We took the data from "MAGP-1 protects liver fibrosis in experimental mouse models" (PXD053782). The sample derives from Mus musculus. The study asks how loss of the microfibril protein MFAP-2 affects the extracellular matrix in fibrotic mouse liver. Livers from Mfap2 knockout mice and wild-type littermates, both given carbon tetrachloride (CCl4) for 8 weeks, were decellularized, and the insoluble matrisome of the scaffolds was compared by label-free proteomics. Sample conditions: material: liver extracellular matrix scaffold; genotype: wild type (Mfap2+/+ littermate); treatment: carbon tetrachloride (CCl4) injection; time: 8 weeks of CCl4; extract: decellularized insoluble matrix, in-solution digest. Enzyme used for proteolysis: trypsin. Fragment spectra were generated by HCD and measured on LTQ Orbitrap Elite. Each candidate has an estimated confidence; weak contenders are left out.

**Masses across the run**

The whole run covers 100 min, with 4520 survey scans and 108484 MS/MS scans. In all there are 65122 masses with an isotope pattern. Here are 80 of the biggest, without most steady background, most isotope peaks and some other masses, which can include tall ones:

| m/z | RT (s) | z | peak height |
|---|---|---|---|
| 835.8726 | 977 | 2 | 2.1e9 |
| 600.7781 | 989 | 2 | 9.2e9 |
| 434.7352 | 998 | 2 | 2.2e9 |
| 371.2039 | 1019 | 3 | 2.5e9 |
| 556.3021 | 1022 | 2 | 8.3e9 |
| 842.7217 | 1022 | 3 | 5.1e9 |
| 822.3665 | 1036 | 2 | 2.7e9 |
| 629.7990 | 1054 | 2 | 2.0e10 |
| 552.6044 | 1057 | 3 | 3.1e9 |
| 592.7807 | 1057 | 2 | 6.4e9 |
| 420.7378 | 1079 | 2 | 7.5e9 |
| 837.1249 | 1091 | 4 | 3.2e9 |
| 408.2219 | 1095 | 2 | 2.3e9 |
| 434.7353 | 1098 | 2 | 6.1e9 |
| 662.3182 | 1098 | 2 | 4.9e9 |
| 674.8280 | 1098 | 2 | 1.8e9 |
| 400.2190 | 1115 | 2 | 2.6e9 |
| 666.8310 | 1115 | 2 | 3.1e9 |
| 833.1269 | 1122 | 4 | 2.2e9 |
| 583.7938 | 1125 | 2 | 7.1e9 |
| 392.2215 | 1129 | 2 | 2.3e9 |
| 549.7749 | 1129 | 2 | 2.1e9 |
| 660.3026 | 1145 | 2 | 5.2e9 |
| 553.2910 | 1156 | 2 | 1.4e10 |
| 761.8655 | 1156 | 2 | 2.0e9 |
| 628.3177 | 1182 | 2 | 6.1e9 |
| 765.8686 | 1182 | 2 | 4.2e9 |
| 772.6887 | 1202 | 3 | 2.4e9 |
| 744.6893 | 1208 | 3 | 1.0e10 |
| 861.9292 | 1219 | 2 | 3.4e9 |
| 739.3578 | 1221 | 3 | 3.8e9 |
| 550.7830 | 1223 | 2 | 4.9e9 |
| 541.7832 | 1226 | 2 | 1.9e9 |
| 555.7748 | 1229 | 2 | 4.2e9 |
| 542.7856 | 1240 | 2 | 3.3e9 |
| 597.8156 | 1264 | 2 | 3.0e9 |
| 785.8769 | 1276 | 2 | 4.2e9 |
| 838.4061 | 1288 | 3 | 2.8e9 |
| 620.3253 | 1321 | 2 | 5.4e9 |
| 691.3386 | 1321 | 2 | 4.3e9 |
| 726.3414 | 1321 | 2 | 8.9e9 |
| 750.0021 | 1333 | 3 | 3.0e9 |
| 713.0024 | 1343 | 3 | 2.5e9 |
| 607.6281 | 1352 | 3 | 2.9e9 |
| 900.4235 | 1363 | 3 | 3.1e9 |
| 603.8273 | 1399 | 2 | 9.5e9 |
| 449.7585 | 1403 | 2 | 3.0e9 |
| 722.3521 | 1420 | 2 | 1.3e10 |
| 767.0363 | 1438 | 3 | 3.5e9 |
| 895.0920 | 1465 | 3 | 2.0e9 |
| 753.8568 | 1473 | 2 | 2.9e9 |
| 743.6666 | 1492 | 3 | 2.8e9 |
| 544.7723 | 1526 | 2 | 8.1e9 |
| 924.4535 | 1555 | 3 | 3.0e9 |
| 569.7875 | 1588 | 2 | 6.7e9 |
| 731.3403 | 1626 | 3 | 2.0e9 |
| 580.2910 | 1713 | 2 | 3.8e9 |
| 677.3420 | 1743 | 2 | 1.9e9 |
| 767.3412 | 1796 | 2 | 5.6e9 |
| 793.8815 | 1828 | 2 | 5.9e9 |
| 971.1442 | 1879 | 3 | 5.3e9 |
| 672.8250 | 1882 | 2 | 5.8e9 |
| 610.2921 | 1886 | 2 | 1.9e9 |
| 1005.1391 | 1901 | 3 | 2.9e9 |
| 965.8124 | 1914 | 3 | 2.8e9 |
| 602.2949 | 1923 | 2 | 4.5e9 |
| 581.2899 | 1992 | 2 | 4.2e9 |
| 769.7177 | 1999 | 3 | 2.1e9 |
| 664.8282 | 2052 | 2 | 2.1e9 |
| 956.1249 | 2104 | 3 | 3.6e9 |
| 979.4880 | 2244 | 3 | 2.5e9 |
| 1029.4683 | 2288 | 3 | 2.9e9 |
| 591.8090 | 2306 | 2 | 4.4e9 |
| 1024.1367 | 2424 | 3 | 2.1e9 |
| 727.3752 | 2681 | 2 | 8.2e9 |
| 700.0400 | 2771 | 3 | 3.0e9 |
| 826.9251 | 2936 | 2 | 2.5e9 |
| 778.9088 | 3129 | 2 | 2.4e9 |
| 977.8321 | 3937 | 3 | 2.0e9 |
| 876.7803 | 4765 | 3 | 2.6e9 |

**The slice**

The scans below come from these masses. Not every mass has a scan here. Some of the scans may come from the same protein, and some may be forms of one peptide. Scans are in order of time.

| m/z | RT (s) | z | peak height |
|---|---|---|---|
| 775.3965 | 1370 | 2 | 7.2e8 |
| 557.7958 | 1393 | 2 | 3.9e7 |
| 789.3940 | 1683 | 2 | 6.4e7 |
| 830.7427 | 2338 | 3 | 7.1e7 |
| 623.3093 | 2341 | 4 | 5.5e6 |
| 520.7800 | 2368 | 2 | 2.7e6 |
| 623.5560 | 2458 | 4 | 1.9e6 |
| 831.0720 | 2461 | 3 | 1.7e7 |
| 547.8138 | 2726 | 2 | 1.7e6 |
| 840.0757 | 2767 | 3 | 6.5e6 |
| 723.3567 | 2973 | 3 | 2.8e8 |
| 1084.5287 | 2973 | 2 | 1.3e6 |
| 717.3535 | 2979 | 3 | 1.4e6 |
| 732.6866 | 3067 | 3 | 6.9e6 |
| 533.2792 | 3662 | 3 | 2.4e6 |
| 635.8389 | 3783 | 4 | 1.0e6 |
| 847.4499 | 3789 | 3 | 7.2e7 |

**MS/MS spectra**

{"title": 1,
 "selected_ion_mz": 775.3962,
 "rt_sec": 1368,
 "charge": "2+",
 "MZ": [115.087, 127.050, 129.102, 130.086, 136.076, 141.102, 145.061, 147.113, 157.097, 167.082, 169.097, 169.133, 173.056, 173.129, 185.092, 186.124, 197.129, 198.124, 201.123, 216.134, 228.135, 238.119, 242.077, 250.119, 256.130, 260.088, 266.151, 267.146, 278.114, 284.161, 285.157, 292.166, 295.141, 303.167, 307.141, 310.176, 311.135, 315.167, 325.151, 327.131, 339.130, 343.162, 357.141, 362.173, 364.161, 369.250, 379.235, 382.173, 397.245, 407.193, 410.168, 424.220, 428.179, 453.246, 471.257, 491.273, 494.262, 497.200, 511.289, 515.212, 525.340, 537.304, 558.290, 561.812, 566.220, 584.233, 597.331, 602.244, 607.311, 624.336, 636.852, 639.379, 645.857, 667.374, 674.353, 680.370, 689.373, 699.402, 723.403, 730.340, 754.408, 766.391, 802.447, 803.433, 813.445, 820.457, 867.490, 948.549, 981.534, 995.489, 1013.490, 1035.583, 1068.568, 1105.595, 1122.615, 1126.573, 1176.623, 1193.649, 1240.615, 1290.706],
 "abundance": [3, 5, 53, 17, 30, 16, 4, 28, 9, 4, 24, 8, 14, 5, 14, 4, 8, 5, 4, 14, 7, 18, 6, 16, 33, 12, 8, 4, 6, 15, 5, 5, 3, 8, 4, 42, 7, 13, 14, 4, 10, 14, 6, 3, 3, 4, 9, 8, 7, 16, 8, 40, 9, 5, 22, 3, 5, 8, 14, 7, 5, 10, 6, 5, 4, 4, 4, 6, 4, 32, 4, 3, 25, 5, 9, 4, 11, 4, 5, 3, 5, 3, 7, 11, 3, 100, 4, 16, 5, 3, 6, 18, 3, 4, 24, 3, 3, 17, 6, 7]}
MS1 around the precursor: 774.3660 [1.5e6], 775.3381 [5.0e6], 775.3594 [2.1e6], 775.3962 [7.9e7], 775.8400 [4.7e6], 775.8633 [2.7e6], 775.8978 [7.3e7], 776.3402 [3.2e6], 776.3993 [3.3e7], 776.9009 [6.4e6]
Best candidate: GDSPASSKPVSINYK, 99%
Assigned peaks: 147.113: y1, 310.176: y2, 424.220: y3, 537.304: y4, 624.336: y5, 723.403: y6, 820.457: y7, 948.549: y8, 1035.583: y9, 1122.615: y10, 561.812: y10(2+), 1193.649: y11, 597.331: y11(2+), 1290.706: y12, 645.857: y12(2+), 689.373: y13(2+), 173.056: b2, 260.088: b3, 357.141: b4, 428.179: b5, 515.212: b6, 602.244: b7, 730.340: b8, 1013.490: b11, 1126.573: b12, 1240.615: b13, 129.102: y1-18, 130.086: y1-17, 292.166: y2-18, 407.193: y3-17, 607.311: y5-17, 802.447: y7-18, 803.433: y7-17, 1105.595: y10-17, 1176.623: y11-17, 636.852: y12-18(2+), 680.370: y13-18(2+), 242.077: b3-18, 339.130: b4-18, 410.168: b5-18, 497.200: b6-18, 584.233: b7-18, 995.489: b11-18, 145.061: a2, 766.391: parent-18(2+), 141.102: int. PA-28, 157.097: int. SP-28, 167.082: int. SP-18, 169.097: int. PA, 169.133: int. PV-28, 173.129: int. SI-28, 185.092: int. SP, 197.129: int. PV, 198.124: int. SK-18, 201.123: int. SI, 216.134: int. SK, 228.135: int. IN, 238.119: int. SPA-18, 250.119: int. NY-28, 256.130: int. SPA, 266.151: int. PVS-18, 278.114: int. NY, 284.161: int. PVS, 285.157: int. SSK-18, 303.167: int. SSK, 315.167: int. SIN, 343.162: int. SPAS, 397.245: int. PVSI, 471.257: int. PASSK, 511.289: int. PVSIN, 674.353: int. PVSINY, 136.076: imm. Y

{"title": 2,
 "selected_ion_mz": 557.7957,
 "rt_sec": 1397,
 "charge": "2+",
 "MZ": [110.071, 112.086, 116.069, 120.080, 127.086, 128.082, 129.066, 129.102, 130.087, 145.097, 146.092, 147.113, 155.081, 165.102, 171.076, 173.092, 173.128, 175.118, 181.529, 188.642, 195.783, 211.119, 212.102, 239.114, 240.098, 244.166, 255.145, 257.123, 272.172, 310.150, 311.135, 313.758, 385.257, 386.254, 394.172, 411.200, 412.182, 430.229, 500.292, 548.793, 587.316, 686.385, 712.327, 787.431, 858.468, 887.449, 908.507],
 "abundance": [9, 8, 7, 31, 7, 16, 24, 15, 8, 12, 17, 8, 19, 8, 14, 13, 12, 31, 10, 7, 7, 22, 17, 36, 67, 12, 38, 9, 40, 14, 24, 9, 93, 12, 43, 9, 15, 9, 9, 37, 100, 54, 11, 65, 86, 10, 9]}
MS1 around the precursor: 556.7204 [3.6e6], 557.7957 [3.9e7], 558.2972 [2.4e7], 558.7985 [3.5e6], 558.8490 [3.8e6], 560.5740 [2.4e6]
Best candidate: QQATVSDIPR, 99%
Assigned peaks: 175.118: y1, 272.172: y2, 385.257: y3, 587.316: y5, 686.385: y6, 787.431: y7, 858.468: y8, 257.123: b2, 255.145: y2-17, 239.114: b2-18, 240.098: b2-17, 310.150: b3-18, 311.135: b3-17, 411.200: b4-18, 412.182: b4-17, 712.327: b7-18, 548.793: parent-18(2+), 145.097: int. AT-28, 155.081: int. AT-18, 173.092: int. AT, 112.086: imm. R-17

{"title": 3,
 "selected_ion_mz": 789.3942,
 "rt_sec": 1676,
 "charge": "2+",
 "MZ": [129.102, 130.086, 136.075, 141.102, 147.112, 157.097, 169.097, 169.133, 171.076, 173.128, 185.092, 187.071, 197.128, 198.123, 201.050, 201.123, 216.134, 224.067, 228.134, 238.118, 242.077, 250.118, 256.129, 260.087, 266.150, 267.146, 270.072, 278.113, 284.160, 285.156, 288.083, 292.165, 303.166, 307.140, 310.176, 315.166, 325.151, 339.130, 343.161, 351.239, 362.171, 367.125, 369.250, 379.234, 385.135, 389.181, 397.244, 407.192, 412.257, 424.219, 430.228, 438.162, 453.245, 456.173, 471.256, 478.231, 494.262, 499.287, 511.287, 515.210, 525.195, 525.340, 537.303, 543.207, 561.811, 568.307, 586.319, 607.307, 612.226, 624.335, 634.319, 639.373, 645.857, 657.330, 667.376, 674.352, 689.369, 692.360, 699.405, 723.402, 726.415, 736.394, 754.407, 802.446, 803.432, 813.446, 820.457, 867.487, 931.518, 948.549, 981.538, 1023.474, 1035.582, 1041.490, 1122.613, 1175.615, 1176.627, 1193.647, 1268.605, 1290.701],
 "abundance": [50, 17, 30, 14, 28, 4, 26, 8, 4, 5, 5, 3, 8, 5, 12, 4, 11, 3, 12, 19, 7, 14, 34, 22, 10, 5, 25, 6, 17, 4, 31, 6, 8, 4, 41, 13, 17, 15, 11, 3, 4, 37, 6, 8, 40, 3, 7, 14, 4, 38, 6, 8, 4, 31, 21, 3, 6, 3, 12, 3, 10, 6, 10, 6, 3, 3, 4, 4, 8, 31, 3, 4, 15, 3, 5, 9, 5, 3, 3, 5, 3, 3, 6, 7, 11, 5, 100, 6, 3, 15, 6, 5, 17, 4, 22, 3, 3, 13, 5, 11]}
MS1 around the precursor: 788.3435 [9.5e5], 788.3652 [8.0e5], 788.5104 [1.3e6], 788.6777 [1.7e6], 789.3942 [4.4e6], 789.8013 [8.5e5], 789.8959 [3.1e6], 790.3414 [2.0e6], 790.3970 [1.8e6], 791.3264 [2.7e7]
Relative to scan 1, the neutral mass is about 28.00 Da heavier. The peaks in common include scan 1's y8, y9, y10, y10(2+), y11, y12, y12(2+) and y13(2+). Moved by the same mass: that scan's b2 to 201.050, b3 to 288.083, b4 to 385.135, b5 to 456.173, b6 to 543.207.
Best candidate: [Formyl]-GDSPASSKPVSINYK, 90%
Assigned peaks: 147.112: y1, 310.176: y2, 424.219: y3, 537.303: y4, 624.335: y5, 723.402: y6, 820.457: y7, 948.549: y8, 1035.582: y9, 1122.613: y10, 561.811: y10(2+), 1193.647: y11, 1290.701: y12, 645.857: y12(2+), 689.369: y13(2+), 201.050: b2, 288.083: b3, 385.135: b4, 456.173: b5, 543.207: b6, 1041.490: b11, 1268.605: b13, 129.102: y1-18, 130.086: y1-17, 292.165: y2-18, 407.192: y3-17, 607.307: y5-17, 802.446: y7-18, 803.432: y7-17, 931.518: y8-17, 1176.627: y11-17, 270.072: b3-18, 367.125: b4-18, 438.162: b5-18, 525.195: b6-18, 612.226: b7-18, 1023.474: b11-18, 260.087: a3, 515.210: a6, 141.102: int. PA-28, 157.097: int. SP-28, 169.097: int. PA, 169.133: int. PV-28, 173.128: int. SI-28, 185.092: int. SP, 197.128: int. PV, 198.123: int. SK-18, 201.123: int. SI, 216.134: int. SK, 228.134: int. IN, 238.118: int. SPA-18, 250.118: int. NY-28, 256.129: int. SPA, 266.150: int. PVS-18, 278.113: int. NY, 284.160: int. PVS, 285.156: int. SSK-18, 303.166: int. SSK, 315.166: int. SIN, 343.161: int. SPAS, 397.244: int. PVSI, 412.257: int. SKPV, 471.256: int. PASSK, 478.231: int. SINY, 511.287: int. PVSIN, 568.307: int. PASSKP, 674.352: int. PVSINY, 136.075: imm. Y

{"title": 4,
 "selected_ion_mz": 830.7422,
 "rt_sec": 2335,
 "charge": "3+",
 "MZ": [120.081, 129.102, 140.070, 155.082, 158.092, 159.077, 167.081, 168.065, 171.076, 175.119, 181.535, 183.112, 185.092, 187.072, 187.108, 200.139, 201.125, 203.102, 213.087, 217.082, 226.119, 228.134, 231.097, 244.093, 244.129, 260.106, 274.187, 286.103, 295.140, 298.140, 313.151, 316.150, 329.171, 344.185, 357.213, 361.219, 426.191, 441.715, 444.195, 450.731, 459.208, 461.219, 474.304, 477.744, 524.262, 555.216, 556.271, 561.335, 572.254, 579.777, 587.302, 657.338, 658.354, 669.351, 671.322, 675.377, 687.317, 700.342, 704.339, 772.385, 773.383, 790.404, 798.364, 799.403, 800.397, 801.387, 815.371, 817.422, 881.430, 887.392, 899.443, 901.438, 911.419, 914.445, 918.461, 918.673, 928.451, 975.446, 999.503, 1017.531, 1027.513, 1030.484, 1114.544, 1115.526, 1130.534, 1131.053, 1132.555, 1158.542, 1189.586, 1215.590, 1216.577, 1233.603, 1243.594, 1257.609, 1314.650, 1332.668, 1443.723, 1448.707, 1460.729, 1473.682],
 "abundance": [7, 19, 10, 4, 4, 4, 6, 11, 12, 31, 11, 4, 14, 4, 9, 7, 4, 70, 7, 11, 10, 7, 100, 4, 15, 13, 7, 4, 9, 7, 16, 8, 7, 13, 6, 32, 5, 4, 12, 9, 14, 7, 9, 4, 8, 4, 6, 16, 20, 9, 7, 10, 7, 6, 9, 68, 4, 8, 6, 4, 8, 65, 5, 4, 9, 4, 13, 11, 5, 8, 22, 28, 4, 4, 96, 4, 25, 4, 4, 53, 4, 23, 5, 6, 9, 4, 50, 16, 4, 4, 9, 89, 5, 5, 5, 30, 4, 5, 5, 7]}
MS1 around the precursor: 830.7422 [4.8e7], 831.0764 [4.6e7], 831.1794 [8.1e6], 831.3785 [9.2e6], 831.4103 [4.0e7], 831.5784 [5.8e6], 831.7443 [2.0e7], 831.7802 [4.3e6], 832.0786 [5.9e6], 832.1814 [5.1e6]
Best candidate: TEIDKPSQMQVTDVQDNSISVR, 99%
Assigned peaks: 175.119: y1, 274.187: y2, 361.219: y3, 474.304: y4, 561.335: y5, 675.377: y6, 790.404: y7, 918.461: y8, 1017.531: y9, 1132.555: y10, 1233.603: y11, 1332.668: y12, 1460.729: y13, 231.097: b2, 344.185: b3, 459.208: b4, 587.302: b5, 899.443: b8, 1030.484: b9, 1158.542: b10, 579.777: b10(2+), 1257.609: b11, 1473.682: b13, 158.092: y1-17, 658.354: y6-17, 772.385: y7-18, 773.383: y7-17, 901.438: y8-17, 450.731: y8-18(2+), 1114.544: y10-18, 1115.526: y10-17, 1215.590: y11-18, 1216.577: y11-17, 1314.650: y12-18, 213.087: b2-18, 881.430: b8-18, 441.715: b8-17(2+), 671.322: b12-17(2+), 203.102: a2, 167.081: int. PS-18, 183.112: int. VT-18, 185.092: int. PS, 187.108: int. SV, 200.139: int. QV-28, 201.125: int. VT, 217.082: int. TD, 228.134: int. QV, 244.093: int. QD, 244.129: int. DK, 260.106: int. QM, 295.140: int. PSQ-18, 298.140: int. VTD-18, 313.151: int. PSQ, 316.150: int. VTD, 357.213: int. IDK

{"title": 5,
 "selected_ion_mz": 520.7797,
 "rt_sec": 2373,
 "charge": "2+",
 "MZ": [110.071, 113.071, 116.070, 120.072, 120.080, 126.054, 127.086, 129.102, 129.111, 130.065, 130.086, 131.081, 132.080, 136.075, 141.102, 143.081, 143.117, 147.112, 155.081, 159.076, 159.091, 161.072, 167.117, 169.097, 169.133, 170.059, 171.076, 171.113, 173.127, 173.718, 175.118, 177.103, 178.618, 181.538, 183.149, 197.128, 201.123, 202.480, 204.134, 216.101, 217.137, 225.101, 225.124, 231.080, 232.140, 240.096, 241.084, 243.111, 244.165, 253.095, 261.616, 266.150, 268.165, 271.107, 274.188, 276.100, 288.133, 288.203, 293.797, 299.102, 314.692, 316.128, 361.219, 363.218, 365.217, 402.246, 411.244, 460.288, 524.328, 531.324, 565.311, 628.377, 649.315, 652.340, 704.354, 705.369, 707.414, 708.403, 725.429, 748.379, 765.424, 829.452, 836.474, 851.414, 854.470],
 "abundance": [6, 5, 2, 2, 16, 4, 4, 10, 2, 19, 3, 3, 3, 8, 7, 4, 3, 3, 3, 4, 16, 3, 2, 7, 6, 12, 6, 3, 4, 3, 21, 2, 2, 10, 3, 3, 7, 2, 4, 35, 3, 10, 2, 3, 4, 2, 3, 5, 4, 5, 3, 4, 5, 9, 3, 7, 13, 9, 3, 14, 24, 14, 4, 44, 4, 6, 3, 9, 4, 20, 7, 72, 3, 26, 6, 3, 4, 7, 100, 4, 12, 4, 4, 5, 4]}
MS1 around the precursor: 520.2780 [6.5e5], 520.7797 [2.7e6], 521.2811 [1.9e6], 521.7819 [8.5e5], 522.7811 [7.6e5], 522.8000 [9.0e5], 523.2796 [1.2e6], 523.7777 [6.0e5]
Best candidate: WEPPAVSVR, 99%
Assigned peaks: 175.118: y1, 274.188: y2, 361.219: y3, 460.288: y4, 531.324: y5, 628.377: y6, 314.692: y6(2+), 725.429: y7, 363.218: y7(2+), 854.470: y8, 316.128: b2, 707.414: y7-18, 708.403: y7-17, 288.133: a2, 141.102: int. PA-28, 143.117: int. AV-28, 169.097: int. PA, 171.113: int. AV, 266.150: int. PPA, 268.165: int. PAV, 365.217: int. PPAV, 159.091: imm. W

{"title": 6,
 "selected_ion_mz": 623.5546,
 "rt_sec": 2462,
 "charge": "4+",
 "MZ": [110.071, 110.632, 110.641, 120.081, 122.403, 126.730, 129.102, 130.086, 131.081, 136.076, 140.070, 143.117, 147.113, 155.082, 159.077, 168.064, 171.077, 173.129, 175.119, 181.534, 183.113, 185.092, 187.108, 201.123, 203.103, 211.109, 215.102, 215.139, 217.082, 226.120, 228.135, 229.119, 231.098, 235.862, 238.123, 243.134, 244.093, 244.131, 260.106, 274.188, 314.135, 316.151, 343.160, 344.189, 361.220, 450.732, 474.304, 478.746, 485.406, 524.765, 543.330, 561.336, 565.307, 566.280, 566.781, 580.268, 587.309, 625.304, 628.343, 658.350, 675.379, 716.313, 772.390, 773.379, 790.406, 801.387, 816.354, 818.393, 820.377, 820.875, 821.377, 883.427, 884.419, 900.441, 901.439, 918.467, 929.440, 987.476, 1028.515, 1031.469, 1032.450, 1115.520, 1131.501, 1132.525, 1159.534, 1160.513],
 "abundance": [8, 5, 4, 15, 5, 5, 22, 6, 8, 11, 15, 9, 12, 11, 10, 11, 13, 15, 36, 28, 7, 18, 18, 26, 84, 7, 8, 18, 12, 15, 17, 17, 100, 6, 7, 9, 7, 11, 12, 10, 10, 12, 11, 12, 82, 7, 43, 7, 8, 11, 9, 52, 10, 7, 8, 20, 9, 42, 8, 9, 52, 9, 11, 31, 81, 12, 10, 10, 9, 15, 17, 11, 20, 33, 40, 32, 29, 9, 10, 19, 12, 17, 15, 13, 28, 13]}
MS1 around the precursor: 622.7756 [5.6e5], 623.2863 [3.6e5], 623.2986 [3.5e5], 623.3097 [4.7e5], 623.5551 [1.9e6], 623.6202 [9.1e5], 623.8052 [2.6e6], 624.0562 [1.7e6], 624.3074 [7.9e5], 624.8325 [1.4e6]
Compared with scan 4, this peptide measures about 0.98 Da heavier. Shared peaks include that scan's y1, y2, y3, y4, y5, y6, y7 and y8. Shifted by that mass, divided by the ion's charge: scan 4's b8 to 900.441, b9 to 1031.469, b10 to 1159.534, b10(2+) to 580.268.
Best candidate: TEIDKPSQ[Deamidated]MQVTDVQDNSISVR, 90%
Assigned peaks: 175.119: y1, 274.188: y2, 361.220: y3, 474.304: y4, 561.336: y5, 675.379: y6, 790.406: y7, 918.467: y8, 566.781: y10(2+), 231.098: b2, 587.309: b5, 900.441: b8, 1031.469: b9, 1159.534: b10, 580.268: b10(2+), 344.189: y3-17, 543.330: y5-18, 658.350: y6-17, 772.390: y7-18, 773.379: y7-17, 901.439: y8-17, 450.732: y8-18(2+), 203.103: a2, 173.129: int. VT-28, 183.113: int. VT-18, 185.092: int. PS, 187.108: int. SV, 201.123: int. VT, 215.102: int. DV, 215.139: int. EI-28, 217.082: int. SQ[Deamidated], 228.135: int. QV, 229.119: int. ID, 243.134: int. EI, 244.093: int. QD, 244.131: int. DK, 260.106: int. MQ, 314.135: int. PSQ[Deamidated], 316.151: int. VTD, 343.160: int. DVQ

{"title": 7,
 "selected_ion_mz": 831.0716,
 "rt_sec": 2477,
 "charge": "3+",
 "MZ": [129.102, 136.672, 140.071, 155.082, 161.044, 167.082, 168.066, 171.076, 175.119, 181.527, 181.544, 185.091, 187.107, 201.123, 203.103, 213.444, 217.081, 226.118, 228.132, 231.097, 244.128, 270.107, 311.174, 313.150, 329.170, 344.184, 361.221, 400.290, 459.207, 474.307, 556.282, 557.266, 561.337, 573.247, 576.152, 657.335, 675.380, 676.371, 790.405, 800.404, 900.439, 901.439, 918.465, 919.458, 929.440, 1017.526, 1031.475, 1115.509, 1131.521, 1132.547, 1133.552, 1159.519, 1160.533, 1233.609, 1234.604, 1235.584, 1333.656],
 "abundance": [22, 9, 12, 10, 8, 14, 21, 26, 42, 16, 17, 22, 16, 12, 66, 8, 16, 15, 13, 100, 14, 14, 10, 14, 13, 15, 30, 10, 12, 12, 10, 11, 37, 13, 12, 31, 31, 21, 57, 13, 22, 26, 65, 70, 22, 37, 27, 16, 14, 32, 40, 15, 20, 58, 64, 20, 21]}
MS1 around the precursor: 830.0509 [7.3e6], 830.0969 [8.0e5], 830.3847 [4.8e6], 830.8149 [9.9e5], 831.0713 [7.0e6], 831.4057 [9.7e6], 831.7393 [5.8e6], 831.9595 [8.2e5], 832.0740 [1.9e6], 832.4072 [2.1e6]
Same neutral mass as scan 6, in a different charge state and at about the same time. The peaks in common include that scan's b10, y1, y3, y4, y5, y6, y7 and y8.
Best candidate: TEIDKPSQ[Deamidated]MQVTDVQDNSISVR, 90%
Assigned peaks: 175.119: y1, 361.221: y3, 474.307: y4, 561.337: y5, 675.380: y6, 790.405: y7, 918.465: y8, 1017.526: y9, 1132.547: y10, 1233.609: y11, 231.097: b2, 344.184: b3, 459.207: b4, 900.439: b8, 1031.475: b9, 1159.519: b10, 901.439: y8-17, 203.103: a2, 167.082: int. PS-18, 185.091: int. PS, 187.107: int. SV, 201.123: int. VT, 217.081: int. SQ[Deamidated], 244.128: int. DK, 1133.552: y10+i, 1234.604: y11+i

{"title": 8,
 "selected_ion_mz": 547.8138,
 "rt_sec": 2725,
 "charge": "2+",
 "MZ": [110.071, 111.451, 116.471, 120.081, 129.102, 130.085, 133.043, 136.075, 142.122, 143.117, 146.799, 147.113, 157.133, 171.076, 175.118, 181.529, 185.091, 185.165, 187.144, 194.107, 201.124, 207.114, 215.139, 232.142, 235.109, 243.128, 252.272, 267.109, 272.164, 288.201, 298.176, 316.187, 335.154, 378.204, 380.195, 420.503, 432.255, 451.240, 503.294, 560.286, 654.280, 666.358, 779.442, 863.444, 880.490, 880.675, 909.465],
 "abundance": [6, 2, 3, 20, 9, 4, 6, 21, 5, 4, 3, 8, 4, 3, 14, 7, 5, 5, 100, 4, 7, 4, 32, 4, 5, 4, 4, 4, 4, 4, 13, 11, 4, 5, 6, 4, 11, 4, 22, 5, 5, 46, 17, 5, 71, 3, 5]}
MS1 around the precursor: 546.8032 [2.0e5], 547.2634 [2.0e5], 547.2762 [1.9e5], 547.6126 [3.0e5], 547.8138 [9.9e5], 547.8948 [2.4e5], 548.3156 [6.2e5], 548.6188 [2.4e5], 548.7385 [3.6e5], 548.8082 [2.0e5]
Best candidate: TITLYAVTGR, 99%
Assigned peaks: 175.118: y1, 232.142: y2, 432.255: y4, 503.294: y5, 666.358: y6, 779.442: y7, 880.490: y8, 215.139: b2, 316.187: b3, 298.176: b3-18, 187.144: a2, 201.124: int. VT, 207.114: int. YA-28, 235.109: int. YA, 378.204: int. TLY, 136.075: imm. Y

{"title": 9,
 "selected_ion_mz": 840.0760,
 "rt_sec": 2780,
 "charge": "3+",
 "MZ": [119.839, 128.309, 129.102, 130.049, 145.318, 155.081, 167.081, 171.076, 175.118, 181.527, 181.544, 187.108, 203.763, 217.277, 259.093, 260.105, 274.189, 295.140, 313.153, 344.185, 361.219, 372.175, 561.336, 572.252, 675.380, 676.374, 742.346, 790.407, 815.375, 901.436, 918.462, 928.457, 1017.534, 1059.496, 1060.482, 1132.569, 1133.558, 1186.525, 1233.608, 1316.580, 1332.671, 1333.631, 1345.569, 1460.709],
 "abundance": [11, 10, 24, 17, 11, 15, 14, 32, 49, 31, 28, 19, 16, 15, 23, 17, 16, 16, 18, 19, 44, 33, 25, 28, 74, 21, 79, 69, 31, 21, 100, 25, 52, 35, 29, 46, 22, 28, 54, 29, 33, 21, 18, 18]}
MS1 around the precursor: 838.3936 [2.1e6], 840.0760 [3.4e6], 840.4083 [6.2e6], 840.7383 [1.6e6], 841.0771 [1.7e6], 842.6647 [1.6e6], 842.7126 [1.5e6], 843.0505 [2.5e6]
Against scan 4, the neutral mass is about 28.00 Da heavier. Recurring here: scan 4's y6, y7, y8, y9, y10, y11, y12 and y13. Shifted by that mass: that scan's b2 to 259.093, b10 to 1186.525.
Best candidate: [Formyl]-TEIDKPSQMQVTDVQDNSISVR, 75% or T[Formyl]EIDKPSQMQVTDVQDNSISVR, 10%
The peaks do not settle the modification site.
Assigned peaks for the first candidate: 175.118: y1, 274.189: y2, 361.219: y3, 561.336: y5, 675.380: y6, 790.407: y7, 918.462: y8, 1017.534: y9, 1132.569: y10, 1233.608: y11, 1332.671: y12, 1460.709: y13, 130.049: b1, 259.093: b2, 372.175: b3, 1186.525: b10, 901.436: y8-17, 742.346: b13-18(2+), 344.185: a3, 187.108: int. SV, 260.105: int. QM, 295.140: int. PSQ-18, 313.153: int. PSQ, 572.252: int. PSQMQ

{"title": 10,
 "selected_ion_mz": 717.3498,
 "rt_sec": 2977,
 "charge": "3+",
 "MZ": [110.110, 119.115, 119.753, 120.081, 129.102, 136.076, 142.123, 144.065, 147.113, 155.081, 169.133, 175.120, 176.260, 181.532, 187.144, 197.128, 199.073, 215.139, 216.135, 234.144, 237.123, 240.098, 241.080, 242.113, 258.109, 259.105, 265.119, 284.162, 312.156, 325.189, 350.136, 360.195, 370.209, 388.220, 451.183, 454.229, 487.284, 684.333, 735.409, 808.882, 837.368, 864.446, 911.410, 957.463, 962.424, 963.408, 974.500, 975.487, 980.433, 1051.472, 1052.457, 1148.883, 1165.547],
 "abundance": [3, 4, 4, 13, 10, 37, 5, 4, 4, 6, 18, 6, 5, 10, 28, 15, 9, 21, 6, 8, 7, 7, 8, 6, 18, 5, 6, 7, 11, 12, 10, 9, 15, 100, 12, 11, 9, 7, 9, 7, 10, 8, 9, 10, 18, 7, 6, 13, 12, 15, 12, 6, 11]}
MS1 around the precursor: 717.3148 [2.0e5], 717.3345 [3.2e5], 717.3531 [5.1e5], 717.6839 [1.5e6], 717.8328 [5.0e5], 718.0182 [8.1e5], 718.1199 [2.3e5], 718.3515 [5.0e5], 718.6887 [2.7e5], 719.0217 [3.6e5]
Best candidate: no peptide assigned

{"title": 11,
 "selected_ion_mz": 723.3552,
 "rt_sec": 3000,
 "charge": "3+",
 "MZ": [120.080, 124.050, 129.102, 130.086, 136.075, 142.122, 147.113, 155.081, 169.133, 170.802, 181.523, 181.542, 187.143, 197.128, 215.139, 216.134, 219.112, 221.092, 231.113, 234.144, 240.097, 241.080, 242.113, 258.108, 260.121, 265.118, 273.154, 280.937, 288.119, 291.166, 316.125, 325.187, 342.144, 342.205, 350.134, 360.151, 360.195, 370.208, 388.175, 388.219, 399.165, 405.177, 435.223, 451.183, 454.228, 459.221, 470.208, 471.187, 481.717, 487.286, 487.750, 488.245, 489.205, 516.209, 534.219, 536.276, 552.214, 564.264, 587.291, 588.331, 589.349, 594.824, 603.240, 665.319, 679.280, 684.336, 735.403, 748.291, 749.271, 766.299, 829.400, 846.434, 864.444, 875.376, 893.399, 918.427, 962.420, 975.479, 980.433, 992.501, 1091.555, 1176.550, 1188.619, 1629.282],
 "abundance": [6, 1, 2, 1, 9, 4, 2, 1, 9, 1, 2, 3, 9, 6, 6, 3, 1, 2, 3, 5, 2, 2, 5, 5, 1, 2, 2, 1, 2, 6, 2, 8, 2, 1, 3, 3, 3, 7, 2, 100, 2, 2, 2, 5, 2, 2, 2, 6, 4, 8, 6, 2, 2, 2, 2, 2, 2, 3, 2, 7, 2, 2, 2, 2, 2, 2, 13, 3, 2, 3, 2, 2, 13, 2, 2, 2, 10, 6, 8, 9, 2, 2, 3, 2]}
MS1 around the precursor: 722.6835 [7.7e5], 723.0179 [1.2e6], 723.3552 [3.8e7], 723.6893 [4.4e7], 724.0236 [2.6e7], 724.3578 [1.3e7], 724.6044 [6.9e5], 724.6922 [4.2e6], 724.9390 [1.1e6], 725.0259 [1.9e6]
Best candidate: ITYGETGGNSPVQEFTVPGSK, 99%
Assigned peaks: 147.113: y1, 234.144: y2, 291.166: y3, 388.219: y4, 487.286: y5, 588.331: y6, 735.403: y7, 864.444: y8, 992.501: y9, 1188.619: y11, 215.139: b2, 435.223: b4, 564.264: b5, 665.319: b6, 893.399: b9, 980.433: b10, 1176.550: b12, 129.102: y1-18, 130.086: y1-17, 216.134: y2-18, 273.154: y3-18, 370.208: y4-18, 846.434: y8-18, 975.479: y9-17, 487.750: y9-18(2+), 488.245: y9-17(2+), 197.128: b2-18, 360.195: b3-18, 962.420: b10-18, 187.143: a2, 155.081: int. PG, 221.092: int. YG, 240.097: int. QE-18, 242.113: int. PGS, 258.108: int. QE, 265.118: int. TY, 288.119: int. GET, 316.125: int. GGNS, 325.187: int. PVQ, 350.134: int. YGE, 405.177: int. QEF, 451.183: int. TYGE, 454.228: int. PVQE, 120.080: imm. F, 136.075: imm. Y

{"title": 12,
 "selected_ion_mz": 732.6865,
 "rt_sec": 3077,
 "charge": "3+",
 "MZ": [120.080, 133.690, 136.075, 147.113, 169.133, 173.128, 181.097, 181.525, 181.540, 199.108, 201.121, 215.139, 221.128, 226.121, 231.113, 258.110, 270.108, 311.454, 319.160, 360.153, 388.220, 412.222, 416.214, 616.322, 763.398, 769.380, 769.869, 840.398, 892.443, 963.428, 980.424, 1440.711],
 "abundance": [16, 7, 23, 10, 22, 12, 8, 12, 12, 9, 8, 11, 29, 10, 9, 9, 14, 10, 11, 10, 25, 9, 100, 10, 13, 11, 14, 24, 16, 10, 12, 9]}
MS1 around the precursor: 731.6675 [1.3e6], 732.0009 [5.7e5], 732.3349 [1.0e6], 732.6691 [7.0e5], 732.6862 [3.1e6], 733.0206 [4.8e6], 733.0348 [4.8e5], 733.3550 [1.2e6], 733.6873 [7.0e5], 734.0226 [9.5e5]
Best candidate: ITYGETGGNSPVQEFTVPGS[Formyl]K, 40%
Assigned peaks: 147.113: y1, 319.160: y3, 416.214: y4, 616.322: y6, 763.398: y7, 892.443: y8, 215.139: b2, 980.424: b10, 258.110: int. QE, 270.108: int. PGS[Formyl], 412.222: int. SPVQ, 120.080: imm. F, 136.075: imm. Y

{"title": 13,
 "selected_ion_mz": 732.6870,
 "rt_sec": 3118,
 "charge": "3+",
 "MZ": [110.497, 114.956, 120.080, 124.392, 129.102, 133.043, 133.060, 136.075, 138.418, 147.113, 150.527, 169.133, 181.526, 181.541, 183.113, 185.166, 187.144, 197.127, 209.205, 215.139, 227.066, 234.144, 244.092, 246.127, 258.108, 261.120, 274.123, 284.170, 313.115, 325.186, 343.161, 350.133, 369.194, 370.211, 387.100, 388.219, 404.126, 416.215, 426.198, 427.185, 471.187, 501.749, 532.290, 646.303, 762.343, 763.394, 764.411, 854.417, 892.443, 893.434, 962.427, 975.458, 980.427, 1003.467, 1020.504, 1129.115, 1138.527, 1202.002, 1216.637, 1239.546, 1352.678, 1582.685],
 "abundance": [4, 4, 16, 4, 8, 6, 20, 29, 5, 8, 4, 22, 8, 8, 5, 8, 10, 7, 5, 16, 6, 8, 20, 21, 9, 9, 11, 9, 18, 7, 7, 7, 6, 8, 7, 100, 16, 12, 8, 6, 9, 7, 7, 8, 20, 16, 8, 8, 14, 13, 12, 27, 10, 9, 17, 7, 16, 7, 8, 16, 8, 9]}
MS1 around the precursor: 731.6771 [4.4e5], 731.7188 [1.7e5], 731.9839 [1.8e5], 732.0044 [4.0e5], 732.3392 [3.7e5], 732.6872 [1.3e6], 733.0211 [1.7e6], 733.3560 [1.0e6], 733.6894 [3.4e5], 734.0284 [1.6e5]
Best candidate: ITYGETGGNSPVQEFT[Formyl]VPGSK, 40%
Assigned peaks: 147.113: y1, 234.144: y2, 388.219: y4, 763.394: y7, 892.443: y8, 1020.504: y9, 1216.637: y11, 215.139: b2, 980.427: b10, 129.102: y1-18, 370.211: y4-18, 1003.467: y9-17, 501.749: y9-18(2+), 197.127: b2-18, 962.427: b10-18, 187.144: a2, 325.186: int. PVQ, 350.133: int. YGE, 120.080: imm. F, 136.075: imm. Y

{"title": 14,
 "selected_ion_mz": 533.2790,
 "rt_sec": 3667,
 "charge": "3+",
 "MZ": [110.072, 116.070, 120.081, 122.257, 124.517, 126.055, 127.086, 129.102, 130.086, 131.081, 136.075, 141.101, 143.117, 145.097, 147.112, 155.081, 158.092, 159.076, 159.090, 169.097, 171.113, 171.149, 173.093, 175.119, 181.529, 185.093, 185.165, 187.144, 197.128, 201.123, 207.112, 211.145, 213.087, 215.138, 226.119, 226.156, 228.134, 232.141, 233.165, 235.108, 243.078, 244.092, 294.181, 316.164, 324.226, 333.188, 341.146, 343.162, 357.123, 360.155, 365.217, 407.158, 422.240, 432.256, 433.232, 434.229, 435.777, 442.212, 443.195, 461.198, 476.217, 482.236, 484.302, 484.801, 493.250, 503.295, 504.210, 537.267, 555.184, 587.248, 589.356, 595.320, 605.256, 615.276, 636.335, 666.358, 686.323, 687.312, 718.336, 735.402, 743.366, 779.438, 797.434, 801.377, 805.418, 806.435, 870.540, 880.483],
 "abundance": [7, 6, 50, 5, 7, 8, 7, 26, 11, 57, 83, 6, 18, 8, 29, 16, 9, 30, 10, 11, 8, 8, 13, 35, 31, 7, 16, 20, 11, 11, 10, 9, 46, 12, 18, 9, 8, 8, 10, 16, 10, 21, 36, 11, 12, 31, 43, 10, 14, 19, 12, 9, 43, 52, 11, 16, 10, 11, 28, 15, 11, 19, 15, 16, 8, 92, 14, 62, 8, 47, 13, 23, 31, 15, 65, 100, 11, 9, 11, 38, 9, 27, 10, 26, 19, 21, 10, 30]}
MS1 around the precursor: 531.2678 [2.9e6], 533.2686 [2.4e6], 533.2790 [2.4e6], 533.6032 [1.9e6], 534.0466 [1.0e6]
Compared with scan 8, this peptide measures about 503.20 Da heavier. Recurring here: scan 8's y1, y2, y4, y5, y6, y7 and y8. Moved by the same mass: that scan's b2 to 718.336 (b7 here).
Best candidate: PGADYTITLYAVTGR, 99%
Assigned peaks: 175.119: y1, 232.141: y2, 333.188: y3, 432.256: y4, 503.295: y5, 666.358: y6, 779.438: y7, 880.483: y8, 155.081: b2, 226.119: b3, 341.146: b4, 504.210: b5, 605.256: b6, 718.336: b7, 158.092: y1-17, 316.164: y3-17, 587.248: b6-18, 801.377: b8-18, 127.086: a2, 476.217: a5, 244.092: int. GAD, 407.158: int. GADY, 136.075: imm. Y

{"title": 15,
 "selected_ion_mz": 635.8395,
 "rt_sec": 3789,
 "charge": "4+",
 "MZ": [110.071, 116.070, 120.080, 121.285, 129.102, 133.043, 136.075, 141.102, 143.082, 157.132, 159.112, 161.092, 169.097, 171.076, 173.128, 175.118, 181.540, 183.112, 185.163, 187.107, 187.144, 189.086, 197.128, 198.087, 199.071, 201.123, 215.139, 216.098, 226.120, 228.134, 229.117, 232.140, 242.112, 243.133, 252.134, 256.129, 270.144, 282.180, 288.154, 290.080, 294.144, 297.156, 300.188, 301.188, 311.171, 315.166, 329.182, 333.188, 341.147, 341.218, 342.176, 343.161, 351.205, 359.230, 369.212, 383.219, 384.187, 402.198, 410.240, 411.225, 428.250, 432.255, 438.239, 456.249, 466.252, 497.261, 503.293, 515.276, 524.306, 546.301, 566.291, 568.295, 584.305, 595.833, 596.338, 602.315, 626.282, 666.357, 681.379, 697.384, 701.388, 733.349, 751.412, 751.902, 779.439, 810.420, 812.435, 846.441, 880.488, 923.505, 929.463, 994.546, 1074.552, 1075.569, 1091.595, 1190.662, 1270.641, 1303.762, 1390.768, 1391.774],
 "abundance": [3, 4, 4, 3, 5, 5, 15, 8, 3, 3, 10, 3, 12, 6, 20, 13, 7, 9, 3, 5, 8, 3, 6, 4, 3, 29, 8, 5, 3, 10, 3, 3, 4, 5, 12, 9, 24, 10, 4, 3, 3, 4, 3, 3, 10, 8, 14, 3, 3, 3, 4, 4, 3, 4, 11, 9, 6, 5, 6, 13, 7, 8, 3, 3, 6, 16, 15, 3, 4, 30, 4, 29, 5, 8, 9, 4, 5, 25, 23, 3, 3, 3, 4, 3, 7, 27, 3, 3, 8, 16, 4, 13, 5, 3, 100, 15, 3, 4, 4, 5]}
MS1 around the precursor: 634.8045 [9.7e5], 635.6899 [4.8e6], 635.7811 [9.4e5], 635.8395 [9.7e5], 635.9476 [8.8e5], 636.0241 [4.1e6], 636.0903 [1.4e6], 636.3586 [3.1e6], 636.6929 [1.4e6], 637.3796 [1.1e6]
Against scan 14, this peptide measures about 942.51 Da heavier. Shared peaks include that scan's y1, y2, y3, y4, y5, y6, y7 and y8.
Best candidate: STATINNIKPGADYTITLYAVTGR, 90%
Assigned peaks: 175.118: y1, 232.140: y2, 333.188: y3, 432.255: y4, 503.293: y5, 666.357: y6, 779.439: y7, 880.488: y8, 189.086: b2, 171.076: b2-18, 242.112: b3-18, 343.161: b4-18, 456.249: b5-18, 161.092: a2, 136.075: imm. Y
Apparently also in the isolation window: ISSVQSIVPALEIANAHR/3 at m/z 635.69, with 201.123: b2, 288.154: b3, 497.261: y4, 568.295: y5, 602.315: b6, 681.379: y6, 810.420: y7, 923.505: y8, 994.546: y9, 1091.595: y10, 1190.662: y11

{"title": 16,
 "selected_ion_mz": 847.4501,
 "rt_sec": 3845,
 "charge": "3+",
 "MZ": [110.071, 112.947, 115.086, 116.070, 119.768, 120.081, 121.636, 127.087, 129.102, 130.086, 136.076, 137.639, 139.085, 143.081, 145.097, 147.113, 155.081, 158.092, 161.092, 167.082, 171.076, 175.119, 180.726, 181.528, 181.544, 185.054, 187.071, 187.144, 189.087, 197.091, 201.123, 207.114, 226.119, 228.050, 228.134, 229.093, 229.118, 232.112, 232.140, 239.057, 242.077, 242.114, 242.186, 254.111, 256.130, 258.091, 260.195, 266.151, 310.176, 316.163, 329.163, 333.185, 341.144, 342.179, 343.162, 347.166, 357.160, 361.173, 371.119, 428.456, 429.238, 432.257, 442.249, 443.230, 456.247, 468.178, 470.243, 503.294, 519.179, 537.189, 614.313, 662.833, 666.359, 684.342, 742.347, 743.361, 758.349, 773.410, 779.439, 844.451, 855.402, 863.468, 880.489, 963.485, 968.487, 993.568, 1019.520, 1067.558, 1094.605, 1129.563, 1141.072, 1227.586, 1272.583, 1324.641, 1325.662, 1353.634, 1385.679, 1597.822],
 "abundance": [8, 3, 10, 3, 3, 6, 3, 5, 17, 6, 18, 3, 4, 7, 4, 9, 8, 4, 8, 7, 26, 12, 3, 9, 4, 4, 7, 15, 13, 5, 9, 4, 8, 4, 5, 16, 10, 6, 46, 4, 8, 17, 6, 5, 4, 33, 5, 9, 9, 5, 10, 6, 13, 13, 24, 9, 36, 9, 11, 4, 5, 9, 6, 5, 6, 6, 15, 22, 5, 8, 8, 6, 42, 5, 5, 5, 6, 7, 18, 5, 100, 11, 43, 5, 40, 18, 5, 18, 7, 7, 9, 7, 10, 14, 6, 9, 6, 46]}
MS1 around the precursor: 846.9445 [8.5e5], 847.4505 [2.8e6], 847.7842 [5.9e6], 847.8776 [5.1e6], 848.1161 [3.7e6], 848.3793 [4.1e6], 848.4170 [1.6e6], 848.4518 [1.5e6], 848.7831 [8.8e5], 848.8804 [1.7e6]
Same neutral mass as scan 15, in a different charge state. Recurring here: that scan's y1, y2, y3, y4, y5, y6, y7 and y8.
Best candidate: STATINNIKPGADYTITLYAVTGR, 99%
Assigned peaks: 175.119: y1, 232.140: y2, 333.185: y3, 432.257: y4, 503.294: y5, 666.359: y6, 779.439: y7, 880.489: y8, 993.568: y9, 1597.822: y15, 863.468: y16(2+), 189.087: b2, 361.173: b4, 1019.520: b19(2+), 158.092: y1-17, 316.163: y3-17, 171.076: b2-18, 242.114: b3-18, 343.162: b4-18, 456.247: b5-18, 161.092: a2, 226.119: int. PGA, 341.144: int. PGAD, 342.179: int. INN, 136.076: imm. Y

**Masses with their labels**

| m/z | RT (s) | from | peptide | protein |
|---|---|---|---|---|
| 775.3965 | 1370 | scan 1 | GDSPASSKPVSINYK | Fn1 |
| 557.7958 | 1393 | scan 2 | QQATVSDIPR | Fn1 |
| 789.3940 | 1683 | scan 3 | [Formyl]-GDSPASSKPVSINYK | Fn1 |
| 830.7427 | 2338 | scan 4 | TEIDKPSQMQVTDVQDNSISVR | Fn1 |
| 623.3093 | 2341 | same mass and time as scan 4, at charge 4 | TEIDKPSQMQVTDVQDNSISVR | Fn1 |
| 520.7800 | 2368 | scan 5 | WEPPAVSVR | Fn1 |
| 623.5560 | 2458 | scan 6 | TEIDKPSQ[Deamidated]MQVTDVQDNSISVR | Fn1 |
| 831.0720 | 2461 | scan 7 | TEIDKPSQ[Deamidated]MQVTDVQDNSISVR | Fn1 |
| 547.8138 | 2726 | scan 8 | TITLYAVTGR | Fn1 |
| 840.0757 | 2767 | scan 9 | [Formyl]-TEIDKPSQMQVTDVQDNSISVR (site uncertain) | Fn1 |
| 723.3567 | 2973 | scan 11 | ITYGETGGNSPVQEFTVPGSK | Fn1 |
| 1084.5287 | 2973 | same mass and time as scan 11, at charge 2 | ITYGETGGNSPVQEFTVPGSK | Fn1 |
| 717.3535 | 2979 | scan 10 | unassigned | - |
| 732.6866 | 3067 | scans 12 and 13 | ITYGETGGNSPVQEFTVPGS[Formyl]K (only a guess) | Fn1, if the peptide is right |
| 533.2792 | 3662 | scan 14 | PGADYTITLYAVTGR | Fn1 |
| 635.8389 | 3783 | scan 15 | STATINNIKPGADYTITLYAVTGR | Fn1 |
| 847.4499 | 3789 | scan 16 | STATINNIKPGADYTITLYAVTGR | Fn1 |

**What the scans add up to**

- Scans 1, 2, 3, 4, 5, 6, 7, 8, 9, 11, 14, 15 and 16: 8 peptides of Fibronectin (Fn1, P11276). These scans cover residues 1533-1542, 1558-1566 and 1570-1651 of its 2477 residues. Scans 12 and 13 may belong here too.